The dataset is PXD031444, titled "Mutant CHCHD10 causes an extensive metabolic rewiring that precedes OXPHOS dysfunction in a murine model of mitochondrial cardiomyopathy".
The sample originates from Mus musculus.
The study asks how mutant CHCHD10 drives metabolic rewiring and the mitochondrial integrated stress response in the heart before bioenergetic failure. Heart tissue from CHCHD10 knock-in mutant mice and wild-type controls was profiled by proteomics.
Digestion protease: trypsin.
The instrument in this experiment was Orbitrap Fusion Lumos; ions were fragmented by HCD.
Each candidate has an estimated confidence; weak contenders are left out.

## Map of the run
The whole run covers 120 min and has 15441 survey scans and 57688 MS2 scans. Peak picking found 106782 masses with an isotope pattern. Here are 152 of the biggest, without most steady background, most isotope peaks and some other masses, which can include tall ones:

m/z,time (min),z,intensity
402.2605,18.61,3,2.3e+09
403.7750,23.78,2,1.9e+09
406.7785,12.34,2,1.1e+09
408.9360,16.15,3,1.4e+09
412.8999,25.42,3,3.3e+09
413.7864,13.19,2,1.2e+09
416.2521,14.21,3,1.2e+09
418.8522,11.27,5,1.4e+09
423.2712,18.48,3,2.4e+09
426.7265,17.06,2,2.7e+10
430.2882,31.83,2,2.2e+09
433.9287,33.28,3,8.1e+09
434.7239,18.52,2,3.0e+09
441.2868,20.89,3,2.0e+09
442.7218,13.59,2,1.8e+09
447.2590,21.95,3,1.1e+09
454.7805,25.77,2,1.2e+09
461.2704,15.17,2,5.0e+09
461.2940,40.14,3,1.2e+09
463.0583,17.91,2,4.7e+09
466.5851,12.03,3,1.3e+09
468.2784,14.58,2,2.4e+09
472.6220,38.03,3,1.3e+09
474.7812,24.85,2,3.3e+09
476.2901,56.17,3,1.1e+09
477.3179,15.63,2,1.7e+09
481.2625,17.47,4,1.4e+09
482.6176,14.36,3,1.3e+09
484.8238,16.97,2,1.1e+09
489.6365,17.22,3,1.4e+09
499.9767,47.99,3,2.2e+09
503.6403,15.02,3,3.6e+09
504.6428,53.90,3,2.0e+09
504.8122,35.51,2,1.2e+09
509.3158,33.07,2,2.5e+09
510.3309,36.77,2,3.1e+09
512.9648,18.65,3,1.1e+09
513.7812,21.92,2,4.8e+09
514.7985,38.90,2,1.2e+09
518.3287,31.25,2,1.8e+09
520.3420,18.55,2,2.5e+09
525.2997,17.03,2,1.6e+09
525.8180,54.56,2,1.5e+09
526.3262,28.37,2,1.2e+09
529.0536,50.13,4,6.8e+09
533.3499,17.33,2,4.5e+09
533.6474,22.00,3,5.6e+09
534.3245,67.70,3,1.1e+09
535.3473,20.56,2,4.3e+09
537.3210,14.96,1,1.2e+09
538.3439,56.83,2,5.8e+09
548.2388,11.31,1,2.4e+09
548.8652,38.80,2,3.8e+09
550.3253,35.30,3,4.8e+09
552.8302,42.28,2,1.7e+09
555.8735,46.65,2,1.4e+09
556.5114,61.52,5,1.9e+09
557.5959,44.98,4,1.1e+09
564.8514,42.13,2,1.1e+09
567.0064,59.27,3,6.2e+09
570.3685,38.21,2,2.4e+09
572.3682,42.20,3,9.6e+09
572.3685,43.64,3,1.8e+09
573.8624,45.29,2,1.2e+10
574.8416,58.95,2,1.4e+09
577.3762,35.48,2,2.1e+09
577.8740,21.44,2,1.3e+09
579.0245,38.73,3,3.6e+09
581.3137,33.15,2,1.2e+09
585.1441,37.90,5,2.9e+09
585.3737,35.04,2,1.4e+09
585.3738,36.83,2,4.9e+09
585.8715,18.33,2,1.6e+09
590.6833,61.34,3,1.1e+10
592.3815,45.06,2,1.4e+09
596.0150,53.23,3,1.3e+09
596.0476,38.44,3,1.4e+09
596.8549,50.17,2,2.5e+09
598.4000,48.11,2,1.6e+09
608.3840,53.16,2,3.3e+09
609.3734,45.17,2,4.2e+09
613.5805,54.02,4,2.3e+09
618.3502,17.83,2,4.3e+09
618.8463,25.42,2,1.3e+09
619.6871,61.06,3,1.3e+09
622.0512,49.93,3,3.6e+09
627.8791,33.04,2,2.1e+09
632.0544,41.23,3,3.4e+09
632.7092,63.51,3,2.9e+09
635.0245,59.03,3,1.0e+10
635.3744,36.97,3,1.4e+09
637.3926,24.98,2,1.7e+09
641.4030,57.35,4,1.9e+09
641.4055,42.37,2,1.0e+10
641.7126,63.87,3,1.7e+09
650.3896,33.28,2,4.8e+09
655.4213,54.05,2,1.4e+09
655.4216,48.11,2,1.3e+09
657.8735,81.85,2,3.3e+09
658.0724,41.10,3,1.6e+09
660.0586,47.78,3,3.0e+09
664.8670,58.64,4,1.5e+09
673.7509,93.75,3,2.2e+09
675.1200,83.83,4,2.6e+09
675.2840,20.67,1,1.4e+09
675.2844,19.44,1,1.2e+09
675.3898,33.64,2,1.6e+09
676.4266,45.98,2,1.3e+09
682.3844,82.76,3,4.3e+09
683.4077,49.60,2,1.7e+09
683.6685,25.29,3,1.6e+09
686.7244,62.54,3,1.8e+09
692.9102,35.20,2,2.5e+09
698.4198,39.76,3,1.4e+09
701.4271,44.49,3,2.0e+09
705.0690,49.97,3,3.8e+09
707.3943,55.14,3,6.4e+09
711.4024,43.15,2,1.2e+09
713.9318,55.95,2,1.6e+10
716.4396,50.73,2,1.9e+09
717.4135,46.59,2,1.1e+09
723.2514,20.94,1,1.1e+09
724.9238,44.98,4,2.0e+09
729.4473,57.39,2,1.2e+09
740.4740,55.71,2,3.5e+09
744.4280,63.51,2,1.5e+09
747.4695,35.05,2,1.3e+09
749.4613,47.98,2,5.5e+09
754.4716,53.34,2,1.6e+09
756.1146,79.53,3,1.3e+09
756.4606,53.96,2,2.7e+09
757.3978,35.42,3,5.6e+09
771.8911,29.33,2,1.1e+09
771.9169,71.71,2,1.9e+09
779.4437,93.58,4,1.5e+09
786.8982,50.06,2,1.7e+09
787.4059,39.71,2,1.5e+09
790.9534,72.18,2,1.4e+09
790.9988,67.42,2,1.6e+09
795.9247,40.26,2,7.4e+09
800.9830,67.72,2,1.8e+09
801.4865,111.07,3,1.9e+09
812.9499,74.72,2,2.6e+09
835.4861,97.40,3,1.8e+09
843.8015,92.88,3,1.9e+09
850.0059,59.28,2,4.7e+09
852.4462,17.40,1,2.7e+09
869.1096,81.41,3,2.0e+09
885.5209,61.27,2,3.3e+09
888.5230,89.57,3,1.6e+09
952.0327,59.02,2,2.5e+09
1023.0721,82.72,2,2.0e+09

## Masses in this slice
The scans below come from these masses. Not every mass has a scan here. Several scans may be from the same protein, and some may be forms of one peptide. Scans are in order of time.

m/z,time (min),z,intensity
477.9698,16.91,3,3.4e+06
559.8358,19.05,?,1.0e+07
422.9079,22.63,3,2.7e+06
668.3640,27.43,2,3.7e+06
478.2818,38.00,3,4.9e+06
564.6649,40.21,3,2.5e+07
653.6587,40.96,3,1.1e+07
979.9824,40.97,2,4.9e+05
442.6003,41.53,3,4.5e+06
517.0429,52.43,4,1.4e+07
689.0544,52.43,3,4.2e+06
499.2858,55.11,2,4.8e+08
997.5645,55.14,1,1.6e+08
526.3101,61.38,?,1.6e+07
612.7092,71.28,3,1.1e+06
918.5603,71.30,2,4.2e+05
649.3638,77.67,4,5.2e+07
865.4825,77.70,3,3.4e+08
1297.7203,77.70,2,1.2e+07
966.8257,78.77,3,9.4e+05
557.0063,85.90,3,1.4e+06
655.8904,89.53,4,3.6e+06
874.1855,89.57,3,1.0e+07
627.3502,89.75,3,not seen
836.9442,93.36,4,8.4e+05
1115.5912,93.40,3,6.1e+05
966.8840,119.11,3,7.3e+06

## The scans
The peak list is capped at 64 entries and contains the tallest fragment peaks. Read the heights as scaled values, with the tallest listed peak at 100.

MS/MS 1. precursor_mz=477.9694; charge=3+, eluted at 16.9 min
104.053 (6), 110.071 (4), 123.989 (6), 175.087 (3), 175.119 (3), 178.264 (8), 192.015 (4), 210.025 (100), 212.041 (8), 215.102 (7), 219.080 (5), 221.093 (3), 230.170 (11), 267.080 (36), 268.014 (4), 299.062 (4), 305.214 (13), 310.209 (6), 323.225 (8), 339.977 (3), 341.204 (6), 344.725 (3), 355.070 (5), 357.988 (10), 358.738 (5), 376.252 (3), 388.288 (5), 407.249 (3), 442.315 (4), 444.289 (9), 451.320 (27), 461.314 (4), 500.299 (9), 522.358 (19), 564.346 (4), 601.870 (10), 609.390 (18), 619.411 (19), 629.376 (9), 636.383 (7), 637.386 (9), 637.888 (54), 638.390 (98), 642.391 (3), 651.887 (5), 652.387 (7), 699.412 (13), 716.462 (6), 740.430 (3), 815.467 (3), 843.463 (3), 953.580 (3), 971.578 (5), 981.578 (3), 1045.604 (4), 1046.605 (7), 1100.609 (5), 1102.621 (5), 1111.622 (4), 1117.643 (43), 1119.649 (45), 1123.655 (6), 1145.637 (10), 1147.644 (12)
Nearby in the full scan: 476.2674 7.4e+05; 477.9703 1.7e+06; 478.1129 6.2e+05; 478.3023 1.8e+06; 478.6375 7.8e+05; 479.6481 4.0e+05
Putative IDs:
1. (+304.21)-RPTGPPAK(+304.21) - 0.99
Protein: Allograft inflammatory factor 1 (Aif1, O70200)
Matched peaks:
* 451.320 = y1
* 619.411 = y3
* 522.358 = y2
* 699.412 = b4-NH3
* 305.214 = tag ion
* 716.462 = y4
* 310.209 = y3++
* 971.578 = y7
* 358.738 = y4++
* 461.314 = b1
* 407.249 = b5++
* 642.391 = b3-NH3
* 953.580 = y7-H2O
* 981.578 = b7

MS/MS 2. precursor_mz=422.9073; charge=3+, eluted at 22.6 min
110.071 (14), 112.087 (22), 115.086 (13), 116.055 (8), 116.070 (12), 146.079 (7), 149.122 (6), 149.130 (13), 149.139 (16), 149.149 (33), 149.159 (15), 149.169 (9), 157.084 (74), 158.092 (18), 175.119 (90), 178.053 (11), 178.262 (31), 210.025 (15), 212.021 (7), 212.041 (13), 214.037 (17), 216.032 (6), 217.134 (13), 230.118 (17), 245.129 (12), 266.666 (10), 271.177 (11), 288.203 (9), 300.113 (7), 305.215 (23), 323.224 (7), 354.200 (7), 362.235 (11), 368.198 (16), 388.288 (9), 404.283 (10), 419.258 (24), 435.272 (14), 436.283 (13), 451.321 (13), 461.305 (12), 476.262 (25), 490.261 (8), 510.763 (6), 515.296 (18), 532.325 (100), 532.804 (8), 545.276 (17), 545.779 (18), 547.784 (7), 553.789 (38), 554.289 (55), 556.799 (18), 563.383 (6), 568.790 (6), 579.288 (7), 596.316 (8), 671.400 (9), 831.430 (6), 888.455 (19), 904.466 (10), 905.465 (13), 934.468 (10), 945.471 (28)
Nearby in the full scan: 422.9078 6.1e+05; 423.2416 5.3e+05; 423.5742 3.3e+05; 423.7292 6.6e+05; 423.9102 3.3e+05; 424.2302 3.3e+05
Putative IDs:
1. (+304.21)-GGC(+57.02)RPFLR - 0.99
Protein: Tensin-1 (Tns1, E9Q0S6)
Matched peaks:
* 532.325 = y4
* 175.119 = y1
* 419.258 = b2
* 305.215 = tag ion
* 112.087 = imm(R-NH3)
* 888.455 = y7-NH3
* 158.092 = y1-NH3
* 515.296 = y4-NH3
* 368.198 = b4++
* 435.272 = y3
* 271.177 = y2-NH3
* 362.235 = b1
* 266.666 = y4++
* 288.203 = y2
* 671.400 = y5-NH3
* 490.261 = b6++
* 579.288 = b3
* 831.430 = y6-NH3

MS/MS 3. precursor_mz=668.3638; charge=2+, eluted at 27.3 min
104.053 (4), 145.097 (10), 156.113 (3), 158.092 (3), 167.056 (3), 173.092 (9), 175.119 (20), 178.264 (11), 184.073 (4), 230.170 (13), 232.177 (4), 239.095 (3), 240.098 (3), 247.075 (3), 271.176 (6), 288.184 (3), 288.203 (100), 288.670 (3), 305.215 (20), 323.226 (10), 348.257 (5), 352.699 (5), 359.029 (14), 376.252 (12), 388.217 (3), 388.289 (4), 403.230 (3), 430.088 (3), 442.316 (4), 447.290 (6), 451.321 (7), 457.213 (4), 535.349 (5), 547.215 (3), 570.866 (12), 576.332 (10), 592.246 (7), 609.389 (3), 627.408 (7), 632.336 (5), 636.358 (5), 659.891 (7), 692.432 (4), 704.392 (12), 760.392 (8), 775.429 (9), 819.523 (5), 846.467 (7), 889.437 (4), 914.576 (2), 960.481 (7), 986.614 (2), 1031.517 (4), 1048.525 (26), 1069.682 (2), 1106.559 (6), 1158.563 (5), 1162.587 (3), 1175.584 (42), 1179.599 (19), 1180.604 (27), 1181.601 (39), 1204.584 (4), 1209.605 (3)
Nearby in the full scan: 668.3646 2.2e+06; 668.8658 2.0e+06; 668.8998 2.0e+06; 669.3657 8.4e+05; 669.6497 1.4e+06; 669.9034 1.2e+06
Putative IDs:
1. (+304.21)-AAEQAASDLR - 0.99
Protein: Myosin-14 (Myh14, Q6URW6)
Matched peaks:
* 288.203 = y2
* 1048.525 = b8
* 175.119 = y1
* 305.215 = tag ion
* 376.252 = b1
* 704.392 = b4
* 576.332 = b3
* 775.429 = b5
* 760.392 = y7
* 846.467 = b6
* 960.481 = y9
* 447.290 = b2
* 271.176 = y2-NH3
* 632.336 = y6
* 348.257 = a1
* 889.437 = y8
* 403.230 = y3
* 158.092 = y1-NH3

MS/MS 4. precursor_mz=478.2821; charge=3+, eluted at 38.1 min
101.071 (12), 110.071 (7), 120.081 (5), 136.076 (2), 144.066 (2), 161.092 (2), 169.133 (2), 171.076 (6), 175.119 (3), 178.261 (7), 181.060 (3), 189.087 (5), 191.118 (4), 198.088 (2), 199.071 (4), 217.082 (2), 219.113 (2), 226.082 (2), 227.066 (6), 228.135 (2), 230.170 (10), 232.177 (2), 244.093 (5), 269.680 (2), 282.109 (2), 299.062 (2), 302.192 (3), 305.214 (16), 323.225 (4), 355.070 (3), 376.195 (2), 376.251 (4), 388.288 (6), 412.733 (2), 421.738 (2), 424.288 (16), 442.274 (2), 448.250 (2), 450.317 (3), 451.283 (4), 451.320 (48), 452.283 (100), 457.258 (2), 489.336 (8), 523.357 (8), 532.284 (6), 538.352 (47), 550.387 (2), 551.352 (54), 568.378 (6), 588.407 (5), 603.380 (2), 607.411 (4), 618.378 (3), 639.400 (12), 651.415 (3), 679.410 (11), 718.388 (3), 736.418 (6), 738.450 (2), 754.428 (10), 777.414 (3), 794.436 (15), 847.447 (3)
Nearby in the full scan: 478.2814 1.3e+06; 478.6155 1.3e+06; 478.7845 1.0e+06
Putative IDs:
1. (+304.21)-FVQDTSK(+304.21) - 0.99
Protein: Tensin-1 (Tns1, E9Q0S6) (or a close relative)
Matched peaks:
* 452.283 = b1
* 551.352 = b2
* 451.320 = y1
* 538.352 = y2
* 305.214 = tag ion
* 424.288 = a1
* 794.436 = b4
* 639.400 = y3
* 101.071 = imm(Q)
* 679.410 = b3
* 754.428 = y4
* 523.357 = a2
* 171.076 = internal TS-H2O
* 736.418 = y4-H2O
* 189.087 = internal TS
* 244.093 = internal QD
* 120.081 = imm(F)
* 199.071 = internal DT-H2O
* 777.414 = b4-NH3
* 651.415 = a3
* 217.082 = internal DT
* 269.680 = y2++
* 161.092 = internal TS-CO
* 228.135 = internal VQ

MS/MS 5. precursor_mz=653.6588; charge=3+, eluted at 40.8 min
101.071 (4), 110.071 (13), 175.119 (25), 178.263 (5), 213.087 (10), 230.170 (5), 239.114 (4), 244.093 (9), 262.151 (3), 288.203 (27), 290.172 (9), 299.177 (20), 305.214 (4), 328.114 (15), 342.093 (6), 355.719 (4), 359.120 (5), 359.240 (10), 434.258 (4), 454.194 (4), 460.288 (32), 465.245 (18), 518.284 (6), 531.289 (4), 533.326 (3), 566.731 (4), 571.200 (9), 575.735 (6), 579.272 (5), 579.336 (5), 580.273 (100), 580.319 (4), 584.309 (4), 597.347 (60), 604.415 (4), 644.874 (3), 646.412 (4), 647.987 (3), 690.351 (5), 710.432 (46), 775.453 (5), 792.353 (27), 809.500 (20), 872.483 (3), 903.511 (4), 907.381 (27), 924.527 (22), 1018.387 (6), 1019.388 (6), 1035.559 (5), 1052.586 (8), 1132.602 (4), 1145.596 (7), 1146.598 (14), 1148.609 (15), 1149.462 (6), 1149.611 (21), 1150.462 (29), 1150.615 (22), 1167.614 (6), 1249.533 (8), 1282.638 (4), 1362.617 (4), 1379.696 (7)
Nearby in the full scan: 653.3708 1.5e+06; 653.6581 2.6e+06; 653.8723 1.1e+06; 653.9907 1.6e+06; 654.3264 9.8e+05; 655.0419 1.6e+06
Putative IDs:
1. (+304.21)-C(+57.02)DPDDQDVIHTALR - 0.99
Protein: Mitochondrial coenzyme A diphosphatase NUDT8 (Nudt8, Q9CR24)
Matched peaks:
* 580.273 = b2
* 597.347 = y5
* 710.432 = y6
* 460.288 = y4
* 1150.462 = b7
* 792.353 = b4
* 907.381 = b5
* 288.203 = y2
* 175.119 = y1
* 1150.615 = y10-H2O iso1
* 924.527 = y8
* 1149.611 = y10-H2O
* 809.500 = y7
* 299.177 = y5++
* 465.245 = b1
* 328.114 = internal DPD
* 110.071 = imm(H)
* 213.087 = internal DP
* 359.240 = y3
* 290.172 = y5-H2O++
* 571.200 = internal PDDQD
* 244.093 = internal DQ
* 1249.533 = b8
* 1052.586 = y9
* 1379.696 = y12
* 1167.614 = y10
* 518.284 = y9-NH3++
* 1035.559 = y9-NH3
* 579.336 = y5-H2O
* 690.351 = y12++
* 359.120 = internal DDQ
* 580.319 = y5-NH3
* 305.214 = tag ion
* 355.719 = y6++
* 584.309 = y10++
* 1282.638 = y11
* 101.071 = imm(Q)
* 239.114 = internal HT
* 1362.617 = b9
* 647.987 = parent-NH3+++

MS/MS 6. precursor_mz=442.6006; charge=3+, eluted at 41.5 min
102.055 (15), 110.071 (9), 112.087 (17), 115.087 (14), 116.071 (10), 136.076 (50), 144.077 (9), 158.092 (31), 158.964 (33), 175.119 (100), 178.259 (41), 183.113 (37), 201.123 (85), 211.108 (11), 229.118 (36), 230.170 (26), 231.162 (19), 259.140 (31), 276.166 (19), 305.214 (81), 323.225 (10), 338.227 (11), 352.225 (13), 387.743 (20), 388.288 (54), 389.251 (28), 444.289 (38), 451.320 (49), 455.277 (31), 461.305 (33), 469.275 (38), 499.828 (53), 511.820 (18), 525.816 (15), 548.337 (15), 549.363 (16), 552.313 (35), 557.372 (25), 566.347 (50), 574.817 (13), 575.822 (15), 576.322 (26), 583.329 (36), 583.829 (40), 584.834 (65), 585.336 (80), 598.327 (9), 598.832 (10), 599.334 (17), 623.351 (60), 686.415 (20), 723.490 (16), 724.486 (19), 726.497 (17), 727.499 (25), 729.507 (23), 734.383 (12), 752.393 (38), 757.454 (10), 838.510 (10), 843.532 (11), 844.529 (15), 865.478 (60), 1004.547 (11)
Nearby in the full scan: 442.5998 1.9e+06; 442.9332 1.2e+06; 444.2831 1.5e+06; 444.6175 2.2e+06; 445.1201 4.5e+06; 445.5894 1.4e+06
Putative IDs:
1. (+304.21)-RLEAYLTR - 0.99
Protein: Nestin (Nes, Q6P5H2)
Matched peaks:
* 175.119 = y1
* 305.214 = tag ion
* 623.351 = y5
* 865.478 = y7
* 136.076 = imm(Y)
* 752.393 = y6
* 469.275 = b5++
* 552.313 = y4
* 259.140 = y2-NH3
* 158.092 = y1-NH3
* 389.251 = y3
* 557.372 = b2-NH3
* 686.415 = b3-NH3
* 387.743 = b4++
* 276.166 = y2
* 231.162 = b1++
* 112.087 = imm(R-NH3)
* 525.816 = b6++
* 102.055 = imm(E)
* 352.225 = b3++
* 734.383 = y6-H2O
* 757.454 = b4-NH3

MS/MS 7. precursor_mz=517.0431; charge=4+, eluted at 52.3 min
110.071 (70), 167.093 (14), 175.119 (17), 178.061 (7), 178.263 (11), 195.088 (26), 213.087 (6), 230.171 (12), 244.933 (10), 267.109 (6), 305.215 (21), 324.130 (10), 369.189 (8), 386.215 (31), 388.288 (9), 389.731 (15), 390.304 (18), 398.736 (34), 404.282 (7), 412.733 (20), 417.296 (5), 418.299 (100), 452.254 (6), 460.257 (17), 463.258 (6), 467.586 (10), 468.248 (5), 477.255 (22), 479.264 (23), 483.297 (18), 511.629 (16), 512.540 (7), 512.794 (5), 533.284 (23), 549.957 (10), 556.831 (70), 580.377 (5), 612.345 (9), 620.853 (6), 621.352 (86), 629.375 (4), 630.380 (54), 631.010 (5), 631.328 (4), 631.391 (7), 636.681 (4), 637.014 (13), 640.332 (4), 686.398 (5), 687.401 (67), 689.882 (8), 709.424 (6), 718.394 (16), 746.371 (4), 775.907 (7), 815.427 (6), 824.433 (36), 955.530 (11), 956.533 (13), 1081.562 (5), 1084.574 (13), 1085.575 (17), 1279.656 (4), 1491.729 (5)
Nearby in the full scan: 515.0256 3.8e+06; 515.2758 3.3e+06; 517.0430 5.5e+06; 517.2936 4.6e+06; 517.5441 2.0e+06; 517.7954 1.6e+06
Putative IDs:
1. (+304.21)-LPDGHEFK(+304.21)FPNR - 0.99
Protein: Galectin-1 (Lgals1, P16045)
Matched peaks:
* 418.299 = b1
* 621.352 = y7++
* 110.071 = imm(H)
* 556.831 = y6++
* 687.401 = b4
* 630.380 = b3
* 824.433 = y11++
* 386.215 = y3
* 195.088 = internal GH
* 533.284 = y4
* 479.264 = y9+++
* 477.255 = b6++
* 305.215 = tag ion
* 412.733 = b5++
* 483.297 = y5++
* 390.304 = a1
* 175.119 = y1
* 460.257 = y8+++
* 718.394 = y9++
* 511.629 = b8+++
* 167.093 = internal GH-CO
* 549.957 = y11+++
* 324.130 = internal GHE
* 612.345 = y7-H2O++
* 689.882 = y8++
* 369.189 = y3-NH3
* 512.540 = parent-H2O++++
* 775.907 = y10++
* 213.087 = internal PD
* 267.109 = internal HE
* 815.427 = y11-H2O++
* 709.424 = internal EFK(+304.21)
* 512.794 = parent-H2O++++ iso1
* 580.377 = internal FK(+304.21)
* 468.248 = b6-H2O++

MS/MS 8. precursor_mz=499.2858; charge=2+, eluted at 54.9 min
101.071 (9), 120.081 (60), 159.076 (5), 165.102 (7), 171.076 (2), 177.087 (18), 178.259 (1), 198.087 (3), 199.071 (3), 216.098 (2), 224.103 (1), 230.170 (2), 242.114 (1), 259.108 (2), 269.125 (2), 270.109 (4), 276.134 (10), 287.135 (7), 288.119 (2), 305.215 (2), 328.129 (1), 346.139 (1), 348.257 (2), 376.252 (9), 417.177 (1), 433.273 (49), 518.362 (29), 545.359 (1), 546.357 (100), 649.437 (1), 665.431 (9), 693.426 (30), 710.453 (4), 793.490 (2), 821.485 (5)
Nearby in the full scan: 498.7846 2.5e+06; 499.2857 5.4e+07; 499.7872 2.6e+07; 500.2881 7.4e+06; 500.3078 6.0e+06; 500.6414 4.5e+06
Putative IDs:
1. (+304.21)-AGIFQSA - 0.95
Protein: Cytochrome c oxidase subunit 6C (Cox6c, Q9CPQ1)
Matched peaks:
* 546.357 = b3
* 120.081 = imm(F)
* 433.273 = b2
* 693.426 = b4
* 518.362 = a3
* 177.087 = y2
* 276.134 = internal FQ
* 376.252 = b1
* 665.431 = a4
* 101.071 = imm(Q)
* 287.135 = y3-H2O
* 821.485 = b5
* 159.076 = y2-H2O
* 198.087 = internal QS-H2O
* 348.257 = a1
* 216.098 = internal QS
* 288.119 = y3-NH3
* 793.490 = a5
* 305.215 = tag ion

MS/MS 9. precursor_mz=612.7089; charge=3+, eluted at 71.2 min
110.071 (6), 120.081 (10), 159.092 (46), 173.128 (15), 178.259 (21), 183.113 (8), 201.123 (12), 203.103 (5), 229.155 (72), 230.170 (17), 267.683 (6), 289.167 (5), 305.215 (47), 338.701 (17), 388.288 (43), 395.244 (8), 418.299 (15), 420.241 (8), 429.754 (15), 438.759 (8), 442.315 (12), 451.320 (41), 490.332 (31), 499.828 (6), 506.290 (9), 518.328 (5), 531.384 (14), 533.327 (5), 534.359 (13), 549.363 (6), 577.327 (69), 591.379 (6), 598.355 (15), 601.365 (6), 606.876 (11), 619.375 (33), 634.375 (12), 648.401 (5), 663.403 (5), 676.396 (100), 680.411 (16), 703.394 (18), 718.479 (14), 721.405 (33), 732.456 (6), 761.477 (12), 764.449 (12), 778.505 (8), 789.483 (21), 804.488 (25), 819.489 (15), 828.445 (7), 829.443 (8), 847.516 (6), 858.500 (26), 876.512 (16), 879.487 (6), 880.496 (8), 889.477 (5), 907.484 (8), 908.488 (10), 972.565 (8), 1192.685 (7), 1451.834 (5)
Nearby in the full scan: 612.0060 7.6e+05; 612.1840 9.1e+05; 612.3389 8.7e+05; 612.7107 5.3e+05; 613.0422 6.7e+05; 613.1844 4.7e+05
Putative IDs:
1. (+304.21)-GGSAVISLEGK(+304.21)PL - 0.99
Protein: Cofilin-1 (Cfl1, P18760)
Matched peaks:
* 676.396 = b5
* 229.155 = y2
* 577.327 = b4
* 305.215 = tag ion
* 619.375 = internal EGK(+304.21)
* 858.500 = b7-H2O
* 804.488 = b11++
* 789.483 = b6
* 876.512 = b7
* 718.479 = y4
* 506.290 = b3
* 847.516 = y5
* 732.456 = internal LEGK(+304.21)
* 601.365 = internal EGK(+304.21)-H2O
* 648.401 = a5

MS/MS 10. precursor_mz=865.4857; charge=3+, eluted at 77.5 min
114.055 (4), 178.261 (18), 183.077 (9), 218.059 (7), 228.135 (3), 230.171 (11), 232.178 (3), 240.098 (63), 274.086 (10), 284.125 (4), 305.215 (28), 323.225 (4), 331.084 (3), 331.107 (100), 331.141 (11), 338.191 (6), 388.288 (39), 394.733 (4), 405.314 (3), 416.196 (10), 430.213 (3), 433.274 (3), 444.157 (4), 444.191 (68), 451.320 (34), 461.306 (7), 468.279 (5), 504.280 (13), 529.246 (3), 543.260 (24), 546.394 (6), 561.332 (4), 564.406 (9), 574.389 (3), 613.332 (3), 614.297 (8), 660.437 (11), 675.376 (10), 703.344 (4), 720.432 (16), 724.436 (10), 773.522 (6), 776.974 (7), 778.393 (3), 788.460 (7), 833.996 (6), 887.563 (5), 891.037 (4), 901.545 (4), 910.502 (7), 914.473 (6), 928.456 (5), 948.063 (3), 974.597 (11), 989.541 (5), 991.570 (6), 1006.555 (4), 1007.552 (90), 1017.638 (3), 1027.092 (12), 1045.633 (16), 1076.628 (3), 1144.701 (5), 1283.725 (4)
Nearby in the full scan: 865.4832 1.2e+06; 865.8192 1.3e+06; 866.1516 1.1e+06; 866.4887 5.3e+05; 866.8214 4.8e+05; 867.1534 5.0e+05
Putative IDs:
1. (+42.01)-AC(+57.02)GLVASNLNLK(+304.21)PGEC(+57.02)LK(+304.21) - 0.99
Protein: Galectin-1 (Lgals1, P16045)
Matched peaks:
* 331.107 = b3
* 1007.552 = y6
* 444.191 = b4
* 451.320 = y1
* 305.215 = tag ion
* 543.260 = b5
* 720.432 = y7++
* 504.280 = y6++
* 660.437 = internal NLK(+304.21)
* 274.086 = b2
* 416.196 = a4
* 724.436 = y3
* 564.406 = y2
* 614.297 = b6
* 910.502 = y5
* 776.974 = y8++
* 218.059 = internal C(+57.02)G
* 773.522 = internal LNLK(+304.21)
* 546.394 = y2-H2O
* 833.996 = y9++
* 989.541 = y6-H2O
* 928.456 = b9
* 444.157 = internal PGEC(+57.02)
* 284.125 = internal PGE
* 114.055 = b1
* 228.135 = internal NL
* 430.213 = internal C(+57.02)GLV

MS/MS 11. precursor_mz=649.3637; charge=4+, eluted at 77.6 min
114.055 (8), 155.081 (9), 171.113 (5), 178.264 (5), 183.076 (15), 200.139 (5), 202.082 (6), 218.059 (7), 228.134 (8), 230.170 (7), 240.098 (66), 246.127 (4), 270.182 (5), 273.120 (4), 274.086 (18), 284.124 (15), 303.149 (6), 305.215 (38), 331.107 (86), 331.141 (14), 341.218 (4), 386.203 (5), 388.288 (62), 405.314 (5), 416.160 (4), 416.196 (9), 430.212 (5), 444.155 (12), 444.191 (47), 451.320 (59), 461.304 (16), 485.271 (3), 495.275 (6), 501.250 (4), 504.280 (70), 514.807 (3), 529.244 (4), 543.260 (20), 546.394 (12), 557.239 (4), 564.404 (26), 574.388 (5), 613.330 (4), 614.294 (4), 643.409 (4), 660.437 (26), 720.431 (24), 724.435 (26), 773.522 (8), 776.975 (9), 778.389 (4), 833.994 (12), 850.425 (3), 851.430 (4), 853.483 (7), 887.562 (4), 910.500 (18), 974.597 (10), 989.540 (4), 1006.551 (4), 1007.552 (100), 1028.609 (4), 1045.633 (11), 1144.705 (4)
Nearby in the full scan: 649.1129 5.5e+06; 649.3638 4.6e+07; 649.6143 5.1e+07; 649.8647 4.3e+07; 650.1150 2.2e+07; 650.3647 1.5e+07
Same neutral mass as scan 10, at another charge and at about the same time. Recurring here: that scan's y2, y3, y5, y6, y6++, y7++, y8++ and y9++.
Putative IDs:
1. (+42.01)-AC(+57.02)GLVASNLNLK(+304.21)PGEC(+57.02)LK(+304.21) - 0.99
Protein: Galectin-1 (Lgals1, P16045)
Matched peaks:
* 1007.552 = y6
* 331.107 = b3
* 504.280 = y6++
* 451.320 = y1
* 444.191 = b4
* 305.215 = tag ion
* 660.437 = internal NLK(+304.21)
* 564.404 = y2
* 724.435 = y3
* 720.431 = y7++
* 543.260 = b5
* 910.500 = y5
* 274.086 = b2
* 284.124 = internal PGE
* 331.141 = internal C(+57.02)GL
* 546.394 = y2-H2O
* 833.994 = y9++
* 444.155 = internal PGEC(+57.02)
* 416.196 = a4
* 155.081 = internal PG
* 776.975 = y8++
* 114.055 = b1
* 773.522 = internal LNLK(+304.21)
* 228.134 = internal NL
* 218.059 = internal C(+57.02)G
* 853.483 = y4
* 495.275 = y6-H2O++
* 202.082 = internal SN
* 200.139 = internal NL-CO
* 270.182 = internal GLV
* 171.113 = internal GL
* 386.203 = internal ASNL
* 430.212 = internal C(+57.02)GLV
* 273.120 = internal ASN
* 557.239 = internal PGEC(+57.02)L
* 989.540 = y6-H2O
* 614.294 = b6
* 341.218 = internal LNL

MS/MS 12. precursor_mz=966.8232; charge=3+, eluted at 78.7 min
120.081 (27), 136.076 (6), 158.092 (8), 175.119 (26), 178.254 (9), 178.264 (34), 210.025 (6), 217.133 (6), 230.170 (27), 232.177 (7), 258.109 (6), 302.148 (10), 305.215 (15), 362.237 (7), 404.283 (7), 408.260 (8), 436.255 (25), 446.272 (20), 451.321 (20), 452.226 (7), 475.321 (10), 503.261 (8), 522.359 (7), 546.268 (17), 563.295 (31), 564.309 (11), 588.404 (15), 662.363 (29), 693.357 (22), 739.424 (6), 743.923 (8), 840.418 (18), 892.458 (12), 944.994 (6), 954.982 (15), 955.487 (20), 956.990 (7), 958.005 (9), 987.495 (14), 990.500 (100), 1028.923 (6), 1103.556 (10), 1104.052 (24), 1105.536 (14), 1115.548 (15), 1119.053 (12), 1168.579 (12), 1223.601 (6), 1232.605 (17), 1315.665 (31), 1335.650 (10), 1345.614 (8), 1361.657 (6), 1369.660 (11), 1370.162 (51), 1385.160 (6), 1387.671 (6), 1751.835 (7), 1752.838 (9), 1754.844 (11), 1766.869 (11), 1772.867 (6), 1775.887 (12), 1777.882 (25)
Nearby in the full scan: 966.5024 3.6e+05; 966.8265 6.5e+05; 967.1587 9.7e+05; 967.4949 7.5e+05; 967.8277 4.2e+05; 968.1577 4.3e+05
Putative IDs:
1. (+304.21)-MQEFFQPASGRPLDAQEVPFGSR - 0.99
Protein: Leiomodin-3 (Lmod3, E9QA62)
Matched peaks:
* 990.500 = y9
* 563.295 = y5
* 1315.665 = y12
* 662.363 = y6
* 120.081 = imm(F)
* 175.119 = y1
* 436.255 = b1
* 1104.052 = y20++ iso1
* 693.357 = b3
* 955.487 = b14++ iso1
* 840.418 = b4
* 546.268 = y5-NH3
* 1115.548 = b6
* 305.215 = tag ion
* 954.982 = b14++
* 987.495 = b5
* 1105.536 = y10
* 1119.053 = b17++
* 892.458 = y17++
* 1168.579 = b18++
* 564.309 = b2
* 1766.869 = y17-NH3
* 1103.556 = y20++
* 302.148 = y3-NH3
* 408.260 = a1
* 158.092 = y1-NH3
* 258.109 = internal QE
* 1223.601 = y22-NH3++

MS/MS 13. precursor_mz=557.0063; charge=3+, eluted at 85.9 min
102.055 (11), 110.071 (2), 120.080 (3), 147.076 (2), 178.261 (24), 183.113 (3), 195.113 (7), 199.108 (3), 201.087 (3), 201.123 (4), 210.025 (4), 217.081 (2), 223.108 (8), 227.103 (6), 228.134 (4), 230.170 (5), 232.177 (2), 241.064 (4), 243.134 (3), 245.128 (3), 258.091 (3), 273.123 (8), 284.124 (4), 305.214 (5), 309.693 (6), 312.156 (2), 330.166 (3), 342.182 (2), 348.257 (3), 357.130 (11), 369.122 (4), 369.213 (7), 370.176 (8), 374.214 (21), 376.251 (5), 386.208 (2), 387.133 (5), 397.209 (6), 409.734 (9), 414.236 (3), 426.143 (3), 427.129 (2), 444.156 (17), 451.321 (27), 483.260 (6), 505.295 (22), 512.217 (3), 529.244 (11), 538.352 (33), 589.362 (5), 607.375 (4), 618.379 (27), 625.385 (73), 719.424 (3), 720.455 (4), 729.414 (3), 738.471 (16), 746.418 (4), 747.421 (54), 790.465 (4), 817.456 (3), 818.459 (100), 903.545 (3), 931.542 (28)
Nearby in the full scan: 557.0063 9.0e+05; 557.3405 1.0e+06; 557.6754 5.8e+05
Putative IDs:
1. (+304.21)-AELEALLSSK(+304.21) - 0.99
Protein: Myosin-14 (Myh14, Q6URW6)
Matched peaks:
* 818.459 = b5
* 625.385 = y3
* 747.421 = b4
* 538.352 = y2
* 931.542 = b6
* 618.379 = b3
* 451.321 = y1
* 505.295 = b2
* 738.471 = y4
* 102.055 = imm(E)
* 305.214 = tag ion
* 376.251 = b1
* 720.455 = y4-H2O
* 607.375 = y3-H2O
* 790.465 = a5
* 201.123 = internal LS
* 903.545 = a6
* 348.257 = a1
* 243.134 = internal EL
* 719.424 = a4
* 729.414 = b4-H2O
* 201.087 = internal EA
* 183.113 = internal LS-H2O

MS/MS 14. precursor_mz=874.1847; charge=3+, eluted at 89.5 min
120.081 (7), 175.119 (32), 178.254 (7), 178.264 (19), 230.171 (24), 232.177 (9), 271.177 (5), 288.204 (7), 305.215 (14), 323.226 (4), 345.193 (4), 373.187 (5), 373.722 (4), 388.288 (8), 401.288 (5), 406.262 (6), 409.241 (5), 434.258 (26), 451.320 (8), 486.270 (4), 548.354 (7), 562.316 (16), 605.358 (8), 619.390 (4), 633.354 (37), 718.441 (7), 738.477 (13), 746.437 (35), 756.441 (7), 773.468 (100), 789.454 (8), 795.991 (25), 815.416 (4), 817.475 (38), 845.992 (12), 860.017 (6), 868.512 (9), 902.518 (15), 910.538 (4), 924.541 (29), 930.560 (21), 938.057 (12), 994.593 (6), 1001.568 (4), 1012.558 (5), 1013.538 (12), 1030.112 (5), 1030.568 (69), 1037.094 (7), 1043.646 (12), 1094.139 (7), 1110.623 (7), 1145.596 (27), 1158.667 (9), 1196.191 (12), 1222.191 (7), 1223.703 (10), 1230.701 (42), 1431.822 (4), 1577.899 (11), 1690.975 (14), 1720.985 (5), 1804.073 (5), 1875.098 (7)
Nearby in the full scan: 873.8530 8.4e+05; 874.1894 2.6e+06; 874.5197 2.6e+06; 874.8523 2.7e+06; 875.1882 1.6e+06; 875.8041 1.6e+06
Putative IDs:
1. (+304.21)-EQAIALLK(+304.21)DQEPGAFIIR - 0.99
Protein: Tensin-1 (Tns1, E9Q0S6)
Matched peaks:
* 773.468 = y7
* 1030.568 = y9
* 817.475 = b5
* 633.354 = b3
* 746.437 = b4
* 175.119 = y1
* 924.541 = b11++
* 1145.596 = y10
* 434.258 = b1
* 795.991 = b9++
* 930.560 = b6
* 562.316 = b2
* 902.518 = y8
* 1690.975 = y12
* 305.215 = tag ion
* 738.477 = b8++
* 938.057 = y14++
* 1013.538 = y9-NH3
* 1043.646 = b7
* 845.992 = y12++
* 1577.899 = y11
* 1223.703 = b17++
* 868.512 = parent-NH3+++
* 1158.667 = b16-NH3++
* 789.454 = y11++
* 605.358 = a3
* 718.441 = a4
* 1037.094 = b14++
* 1875.098 = y14
* 548.354 = y4
* 1094.139 = y17++
* 288.204 = y2
* 120.081 = imm(F)
* 1110.623 = b15++
* 756.441 = y7-NH3
* 860.017 = b10++
* 406.262 = a1
* 994.593 = y15++
* 1804.073 = y13
* 373.187 = internal PGAF
* 401.288 = y3
* 1012.558 = y9-H2O
* 1030.112 = y16++
* 271.177 = y2-NH3
* 1001.568 = b13++
* 619.390 = y5
* 486.270 = internal PGAFI

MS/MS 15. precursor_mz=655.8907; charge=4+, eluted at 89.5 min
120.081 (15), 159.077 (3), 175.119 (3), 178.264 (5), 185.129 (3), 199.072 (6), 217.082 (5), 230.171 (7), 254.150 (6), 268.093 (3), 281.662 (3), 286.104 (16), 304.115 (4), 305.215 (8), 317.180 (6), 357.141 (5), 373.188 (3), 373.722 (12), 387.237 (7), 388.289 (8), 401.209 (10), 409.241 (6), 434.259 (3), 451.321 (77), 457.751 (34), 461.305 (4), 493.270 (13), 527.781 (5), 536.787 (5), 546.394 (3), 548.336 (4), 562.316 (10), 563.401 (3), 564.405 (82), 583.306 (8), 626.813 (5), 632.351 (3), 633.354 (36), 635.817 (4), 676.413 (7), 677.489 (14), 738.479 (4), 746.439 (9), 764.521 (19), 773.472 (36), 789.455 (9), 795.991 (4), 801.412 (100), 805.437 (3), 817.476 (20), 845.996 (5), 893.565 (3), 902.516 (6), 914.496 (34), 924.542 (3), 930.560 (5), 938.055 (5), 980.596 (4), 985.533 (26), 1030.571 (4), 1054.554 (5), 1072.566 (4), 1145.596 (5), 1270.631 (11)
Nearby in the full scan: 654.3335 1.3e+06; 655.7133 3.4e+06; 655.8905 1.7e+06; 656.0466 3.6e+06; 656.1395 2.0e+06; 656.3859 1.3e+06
The same neutral mass as scan 14, at another charge and at about the same time. The peaks in common include scan 14's y1, y7, y8, y9, y10, y11++, y12++ and y14++.
Putative IDs:
1. (+304.21)-EQAIALLK(+304.21)DQEPGAFIIR - 0.99
Protein: Tensin-1 (Tns1, E9Q0S6)
Matched peaks:
* 633.354 = b3
* 773.472 = y7
* 817.476 = b5
* 120.081 = imm(F)
* 562.316 = b2
* 789.455 = y11++
* 746.439 = b4
* 305.215 = tag ion
* 387.237 = y7++
* 676.413 = y6
* 902.516 = y8
* 1145.596 = y10
* 930.560 = b6
* 845.996 = y12++
* 938.055 = y14++
* 1030.571 = y9
* 795.991 = b9++
* 738.479 = b8++
* 175.119 = y1
* 434.259 = b1
* 924.542 = b11++
* 373.188 = internal PGAF
* 805.437 = internal K(+304.21)DQE
Probably mixed in: (+304.21)-YDAFLASESLIK(+304.21), charge 3, m/z 655.71; its peaks: y1 451.321, y2 564.405, b2 583.306, y3 677.489, y4 764.521, b4 801.412, y5 893.565, b5 914.496, y6 980.596, b6 985.533, b7 1072.566

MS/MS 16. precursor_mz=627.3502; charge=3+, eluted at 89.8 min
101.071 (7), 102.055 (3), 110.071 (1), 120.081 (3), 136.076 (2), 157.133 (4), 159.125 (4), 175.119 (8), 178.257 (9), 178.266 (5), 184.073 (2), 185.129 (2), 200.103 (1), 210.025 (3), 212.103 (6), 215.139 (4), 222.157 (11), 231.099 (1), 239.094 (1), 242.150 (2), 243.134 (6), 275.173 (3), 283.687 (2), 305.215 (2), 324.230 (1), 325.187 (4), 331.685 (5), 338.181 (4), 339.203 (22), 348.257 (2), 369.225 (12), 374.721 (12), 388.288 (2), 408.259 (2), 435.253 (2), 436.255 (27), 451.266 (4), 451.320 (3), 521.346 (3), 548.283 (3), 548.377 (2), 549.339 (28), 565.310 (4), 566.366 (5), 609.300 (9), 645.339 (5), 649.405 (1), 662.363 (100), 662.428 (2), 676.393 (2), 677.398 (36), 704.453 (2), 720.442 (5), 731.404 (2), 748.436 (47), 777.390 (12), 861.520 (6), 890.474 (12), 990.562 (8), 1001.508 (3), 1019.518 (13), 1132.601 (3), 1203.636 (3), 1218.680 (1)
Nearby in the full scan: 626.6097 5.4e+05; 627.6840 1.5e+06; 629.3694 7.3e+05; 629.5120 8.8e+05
Putative IDs:
1. (+304.21)-MIQALELDPNLYR - 0.99
Protein: Myosin-14 (Myh14, Q6URW6)
Matched peaks:
* 662.363 = y5
* 748.436 = b4
* 677.398 = b3
* 549.339 = b2
* 436.255 = b1
* 1019.518 = y8
* 890.474 = y7
* 777.390 = y6
* 990.562 = b6
* 175.119 = y1
* 101.071 = imm(Q)
* 212.103 = internal PN
* 861.520 = b5
* 243.134 = internal LE
* 645.339 = y5-NH3
* 720.442 = a4
* 331.685 = y5++
* 325.187 = internal PNL
* 338.181 = y2
* 215.139 = internal LE-CO
* 565.310 = y4
* 451.266 = y3
* 157.133 = internal AL-CO
* 1132.601 = y9
* 548.283 = y4-NH3
* 1001.508 = y8-H2O
* 1203.636 = y10
* 521.346 = a2
* 102.055 = imm(E)
* 408.259 = a1
* 242.150 = internal IQ
* 305.215 = tag ion
* 136.076 = imm(Y)
* 185.129 = internal AL
* 731.404 = b4-NH3
* 649.405 = a3
* 200.103 = internal QA
* 1218.680 = b8

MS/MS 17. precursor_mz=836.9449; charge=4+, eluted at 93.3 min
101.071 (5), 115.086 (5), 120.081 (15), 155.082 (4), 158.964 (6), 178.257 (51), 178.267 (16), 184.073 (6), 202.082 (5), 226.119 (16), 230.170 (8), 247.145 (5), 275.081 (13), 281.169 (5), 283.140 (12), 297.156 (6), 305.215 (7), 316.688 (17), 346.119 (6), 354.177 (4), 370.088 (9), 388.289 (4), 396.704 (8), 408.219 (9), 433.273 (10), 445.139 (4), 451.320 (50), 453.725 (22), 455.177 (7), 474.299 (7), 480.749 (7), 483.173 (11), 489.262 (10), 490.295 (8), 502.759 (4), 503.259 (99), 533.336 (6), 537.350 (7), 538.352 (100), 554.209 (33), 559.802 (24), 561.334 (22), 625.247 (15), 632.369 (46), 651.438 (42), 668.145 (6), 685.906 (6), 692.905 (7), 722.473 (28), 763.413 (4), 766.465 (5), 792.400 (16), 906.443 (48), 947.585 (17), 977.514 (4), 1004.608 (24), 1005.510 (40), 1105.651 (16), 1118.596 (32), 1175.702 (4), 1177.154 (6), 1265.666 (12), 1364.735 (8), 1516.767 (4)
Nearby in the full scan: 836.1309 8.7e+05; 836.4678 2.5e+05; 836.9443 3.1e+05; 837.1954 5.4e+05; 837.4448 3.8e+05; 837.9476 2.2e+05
Putative IDs:
1. (+304.21)-QGAAC(+57.02)NVLFVNSVDMESLTGPQAISK(+304.21) - 0.99
Protein: Tensin-1 (Tns1, E9Q0S6)
Matched peaks:
* 538.352 = y2
* 451.320 = y1
* 906.443 = b6
* 632.369 = b4
* 651.438 = y3
* 1005.510 = b7
* 1118.596 = b8
* 722.473 = y4
* 1004.608 = y7
* 561.334 = b3
* 947.585 = y6
* 226.119 = internal PQ
* 792.400 = b5
* 1105.651 = y8
* 120.081 = imm(F)
* 275.081 = internal C(+57.02)N
* 283.140 = internal GPQ
* 1265.666 = b9
* 433.273 = b1
* 1364.735 = b10
* 490.295 = b2
* 474.299 = y6++
* 305.215 = tag ion
* 184.073 = internal NS-H2O
* 346.119 = internal AC(+57.02)N
* 297.156 = internal PQA
* 533.336 = a3
* 101.071 = imm(Q)
* 202.082 = internal NS
* 247.145 = internal FV
* 354.177 = internal GPQA
* 977.514 = a7
* 155.082 = internal GP

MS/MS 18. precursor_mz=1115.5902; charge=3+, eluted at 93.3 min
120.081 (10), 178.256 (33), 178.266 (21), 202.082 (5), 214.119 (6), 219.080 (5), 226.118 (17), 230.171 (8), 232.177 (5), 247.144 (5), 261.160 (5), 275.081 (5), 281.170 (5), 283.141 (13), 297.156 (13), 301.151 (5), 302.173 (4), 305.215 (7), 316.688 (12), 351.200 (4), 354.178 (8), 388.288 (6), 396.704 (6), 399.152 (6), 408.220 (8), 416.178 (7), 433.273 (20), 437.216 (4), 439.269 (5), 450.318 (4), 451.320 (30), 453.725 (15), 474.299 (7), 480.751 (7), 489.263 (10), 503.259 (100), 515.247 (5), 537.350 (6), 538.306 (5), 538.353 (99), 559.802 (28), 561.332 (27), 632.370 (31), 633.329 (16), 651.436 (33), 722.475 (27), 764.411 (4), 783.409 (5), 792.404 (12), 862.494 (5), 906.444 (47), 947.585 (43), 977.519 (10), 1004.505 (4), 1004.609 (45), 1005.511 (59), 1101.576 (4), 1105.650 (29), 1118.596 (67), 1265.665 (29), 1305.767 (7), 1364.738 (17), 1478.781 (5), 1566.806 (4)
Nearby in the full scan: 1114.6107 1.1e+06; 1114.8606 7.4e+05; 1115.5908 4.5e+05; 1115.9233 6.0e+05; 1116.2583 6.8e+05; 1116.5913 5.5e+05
Same neutral mass as scan 17, in a different charge state and at about the same time. Recurring here: that scan's y1, y2, y3, y4, y6, y6++, y7 and y8.
Putative IDs:
1. (+304.21)-QGAAC(+57.02)NVLFVNSVDMESLTGPQAISK(+304.21) - 0.99
Protein: Tensin-1 (Tns1, E9Q0S6)
Matched peaks:
* 538.353 = y2
* 1118.596 = b8
* 1005.511 = b7
* 906.444 = b6
* 1004.609 = y7
* 947.585 = y6
* 651.436 = y3
* 632.370 = b4
* 451.320 = y1
* 1105.650 = y8
* 1265.665 = b9
* 561.332 = b3
* 722.475 = y4
* 433.273 = b1
* 1364.738 = b10
* 226.118 = internal PQ
* 297.156 = internal PQA
* 283.141 = internal GPQ
* 792.404 = b5
* 120.081 = imm(F)
* 977.519 = a7
* 354.178 = internal GPQA
* 1305.767 = y10
* 416.178 = internal NSVD
* 474.299 = y6++
* 305.215 = tag ion
* 214.119 = internal NV
* 202.082 = internal NS
* 275.081 = internal C(+57.02)N
* 261.160 = internal LF
* 301.151 = internal VNS
* 1478.781 = b11
* 247.144 = internal FV
* 1101.576 = b8-NH3
* 764.411 = a5
* 302.173 = internal SLT

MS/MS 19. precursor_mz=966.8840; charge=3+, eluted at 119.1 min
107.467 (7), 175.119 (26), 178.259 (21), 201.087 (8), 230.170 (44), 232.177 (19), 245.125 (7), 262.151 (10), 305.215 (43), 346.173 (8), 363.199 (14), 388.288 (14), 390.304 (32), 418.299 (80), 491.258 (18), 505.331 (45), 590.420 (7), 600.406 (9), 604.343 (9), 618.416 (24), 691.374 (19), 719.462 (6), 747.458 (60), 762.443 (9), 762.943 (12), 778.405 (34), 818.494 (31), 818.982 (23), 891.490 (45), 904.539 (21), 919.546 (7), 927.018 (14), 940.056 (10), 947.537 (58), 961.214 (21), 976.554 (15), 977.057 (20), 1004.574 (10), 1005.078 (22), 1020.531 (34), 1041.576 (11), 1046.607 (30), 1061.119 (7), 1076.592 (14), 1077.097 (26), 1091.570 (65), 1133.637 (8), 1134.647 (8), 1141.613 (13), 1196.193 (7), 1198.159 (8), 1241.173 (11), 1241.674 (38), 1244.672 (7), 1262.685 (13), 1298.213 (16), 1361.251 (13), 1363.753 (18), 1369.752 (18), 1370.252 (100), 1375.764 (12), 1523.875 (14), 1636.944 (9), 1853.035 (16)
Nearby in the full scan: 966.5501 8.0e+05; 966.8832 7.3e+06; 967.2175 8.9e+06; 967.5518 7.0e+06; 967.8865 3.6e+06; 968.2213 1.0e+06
Putative IDs:
1. (+304.21)-LSLEAEVSELK(+304.21)AELSSLQTSR - 0.99
Protein: Myosin-14 (Myh14, Q6URW6)
Matched peaks:
* 418.299 = b1
* 1091.570 = y10
* 747.458 = b4
* 947.537 = b6
* 891.490 = y8
* 505.331 = b2
* 305.215 = tag ion
* 778.405 = y7
* 1020.531 = y9
* 390.304 = a1
* 818.494 = b5
* 1046.607 = b7
* 175.119 = y1
* 1077.097 = y17++ iso1
* 618.416 = b3
* 818.982 = y12++
* 1005.078 = b13++ iso1
* 904.539 = b11++
* 961.214 = parent-NH3+++
* 977.057 = y15++ iso1
* 691.374 = y6
* 491.258 = y4
* 1853.035 = y14
* 976.554 = y15++
* 927.018 = y14++
* 1523.875 = y11
* 363.199 = y3
* 1076.592 = y17++
* 1262.685 = b9
* 762.943 = y11++ iso1
* 1375.764 = b10
* 1241.173 = y20++
* 262.151 = y2
* 940.056 = b12++
* 1004.574 = b13++
* 604.343 = y5
* 1636.944 = y12
* 600.406 = b3-H2O
* 762.443 = y11++
* 1134.647 = b8 iso1
* 346.173 = y3-NH3
* 201.087 = internal EA
* 1133.637 = b8
* 1244.672 = b9-H2O
* 1061.119 = b14++
* 919.546 = a6
* 590.420 = a3
* 245.125 = y2-NH3
* 719.462 = a4

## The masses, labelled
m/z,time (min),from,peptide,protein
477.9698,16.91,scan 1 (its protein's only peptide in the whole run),(+304.21)-RPTGPPAK(+304.21),Aif1 (rests on one peptide)
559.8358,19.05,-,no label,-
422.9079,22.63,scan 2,(+304.21)-GGC(+57.02)RPFLR,Tns1
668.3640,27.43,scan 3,(+304.21)-AAEQAASDLR,Myh14
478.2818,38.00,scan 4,(+304.21)-FVQDTSK(+304.21),Tns1 (or a close relative)
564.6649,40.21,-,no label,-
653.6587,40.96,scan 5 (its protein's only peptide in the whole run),(+304.21)-C(+57.02)DPDDQDVIHTALR,Nudt8 (rests on one peptide)
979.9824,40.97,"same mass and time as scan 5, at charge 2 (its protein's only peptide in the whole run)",(+304.21)-C(+57.02)DPDDQDVIHTALR,Nudt8 (rests on one peptide)
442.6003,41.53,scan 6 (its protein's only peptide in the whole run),(+304.21)-RLEAYLTR,Nes (rests on one peptide)
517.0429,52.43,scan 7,(+304.21)-LPDGHEFK(+304.21)FPNR,Lgals1
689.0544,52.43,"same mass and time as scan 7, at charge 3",(+304.21)-LPDGHEFK(+304.21)FPNR,Lgals1
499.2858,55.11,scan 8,(+304.21)-AGIFQSA,Cox6c
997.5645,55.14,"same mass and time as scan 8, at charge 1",(+304.21)-AGIFQSA,Cox6c
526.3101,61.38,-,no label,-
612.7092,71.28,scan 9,(+304.21)-GGSAVISLEGK(+304.21)PL,Cfl1
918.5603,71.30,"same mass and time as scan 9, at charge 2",(+304.21)-GGSAVISLEGK(+304.21)PL,Cfl1
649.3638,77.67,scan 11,(+42.01)-AC(+57.02)GLVASNLNLK(+304.21)PGEC(+57.02)LK(+304.21),Lgals1
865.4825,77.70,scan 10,(+42.01)-AC(+57.02)GLVASNLNLK(+304.21)PGEC(+57.02)LK(+304.21),Lgals1
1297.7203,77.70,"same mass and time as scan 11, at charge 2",(+42.01)-AC(+57.02)GLVASNLNLK(+304.21)PGEC(+57.02)LK(+304.21),Lgals1
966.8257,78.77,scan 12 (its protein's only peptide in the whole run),(+304.21)-MQEFFQPASGRPLDAQEVPFGSR,Lmod3 (rests on one peptide)
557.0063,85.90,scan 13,(+304.21)-AELEALLSSK(+304.21),Myh14
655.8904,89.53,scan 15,(+304.21)-EQAIALLK(+304.21)DQEPGAFIIR,Tns1
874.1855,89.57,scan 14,(+304.21)-EQAIALLK(+304.21)DQEPGAFIIR,Tns1
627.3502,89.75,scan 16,(+304.21)-MIQALELDPNLYR,Myh14
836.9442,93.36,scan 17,(+304.21)-QGAAC(+57.02)NVLFVNSVDMESLTGPQAISK(+304.21),Tns1
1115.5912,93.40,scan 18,(+304.21)-QGAAC(+57.02)NVLFVNSVDMESLTGPQAISK(+304.21),Tns1
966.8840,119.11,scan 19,(+304.21)-LSLEAEVSELK(+304.21)AELSSLQTSR,Myh14

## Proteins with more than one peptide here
- Scans 2, 4, 14, 15, 17 and 18: 4 peptides of Tensin-1 (Tns1, E9Q0S6). These scans cover residues 372-379, 1608-1614, 1624-1641 and 1748-1773 of its 1888 residues. 1 of the peptides could also come from a close relative.
- Scans 3, 13, 16 and 19: 4 peptides of Myosin-14 (Myh14, Q6URW6). These scans cover residues 771-783, 1248-1268, 1532-1541 and 1557-1566 of its 2000 residues.
- Scans 7, 10 and 11: 2 peptides of Galectin-1 (Lgals1, P16045). These scans cover residues 2-19 and 101-112 of its 135 residues.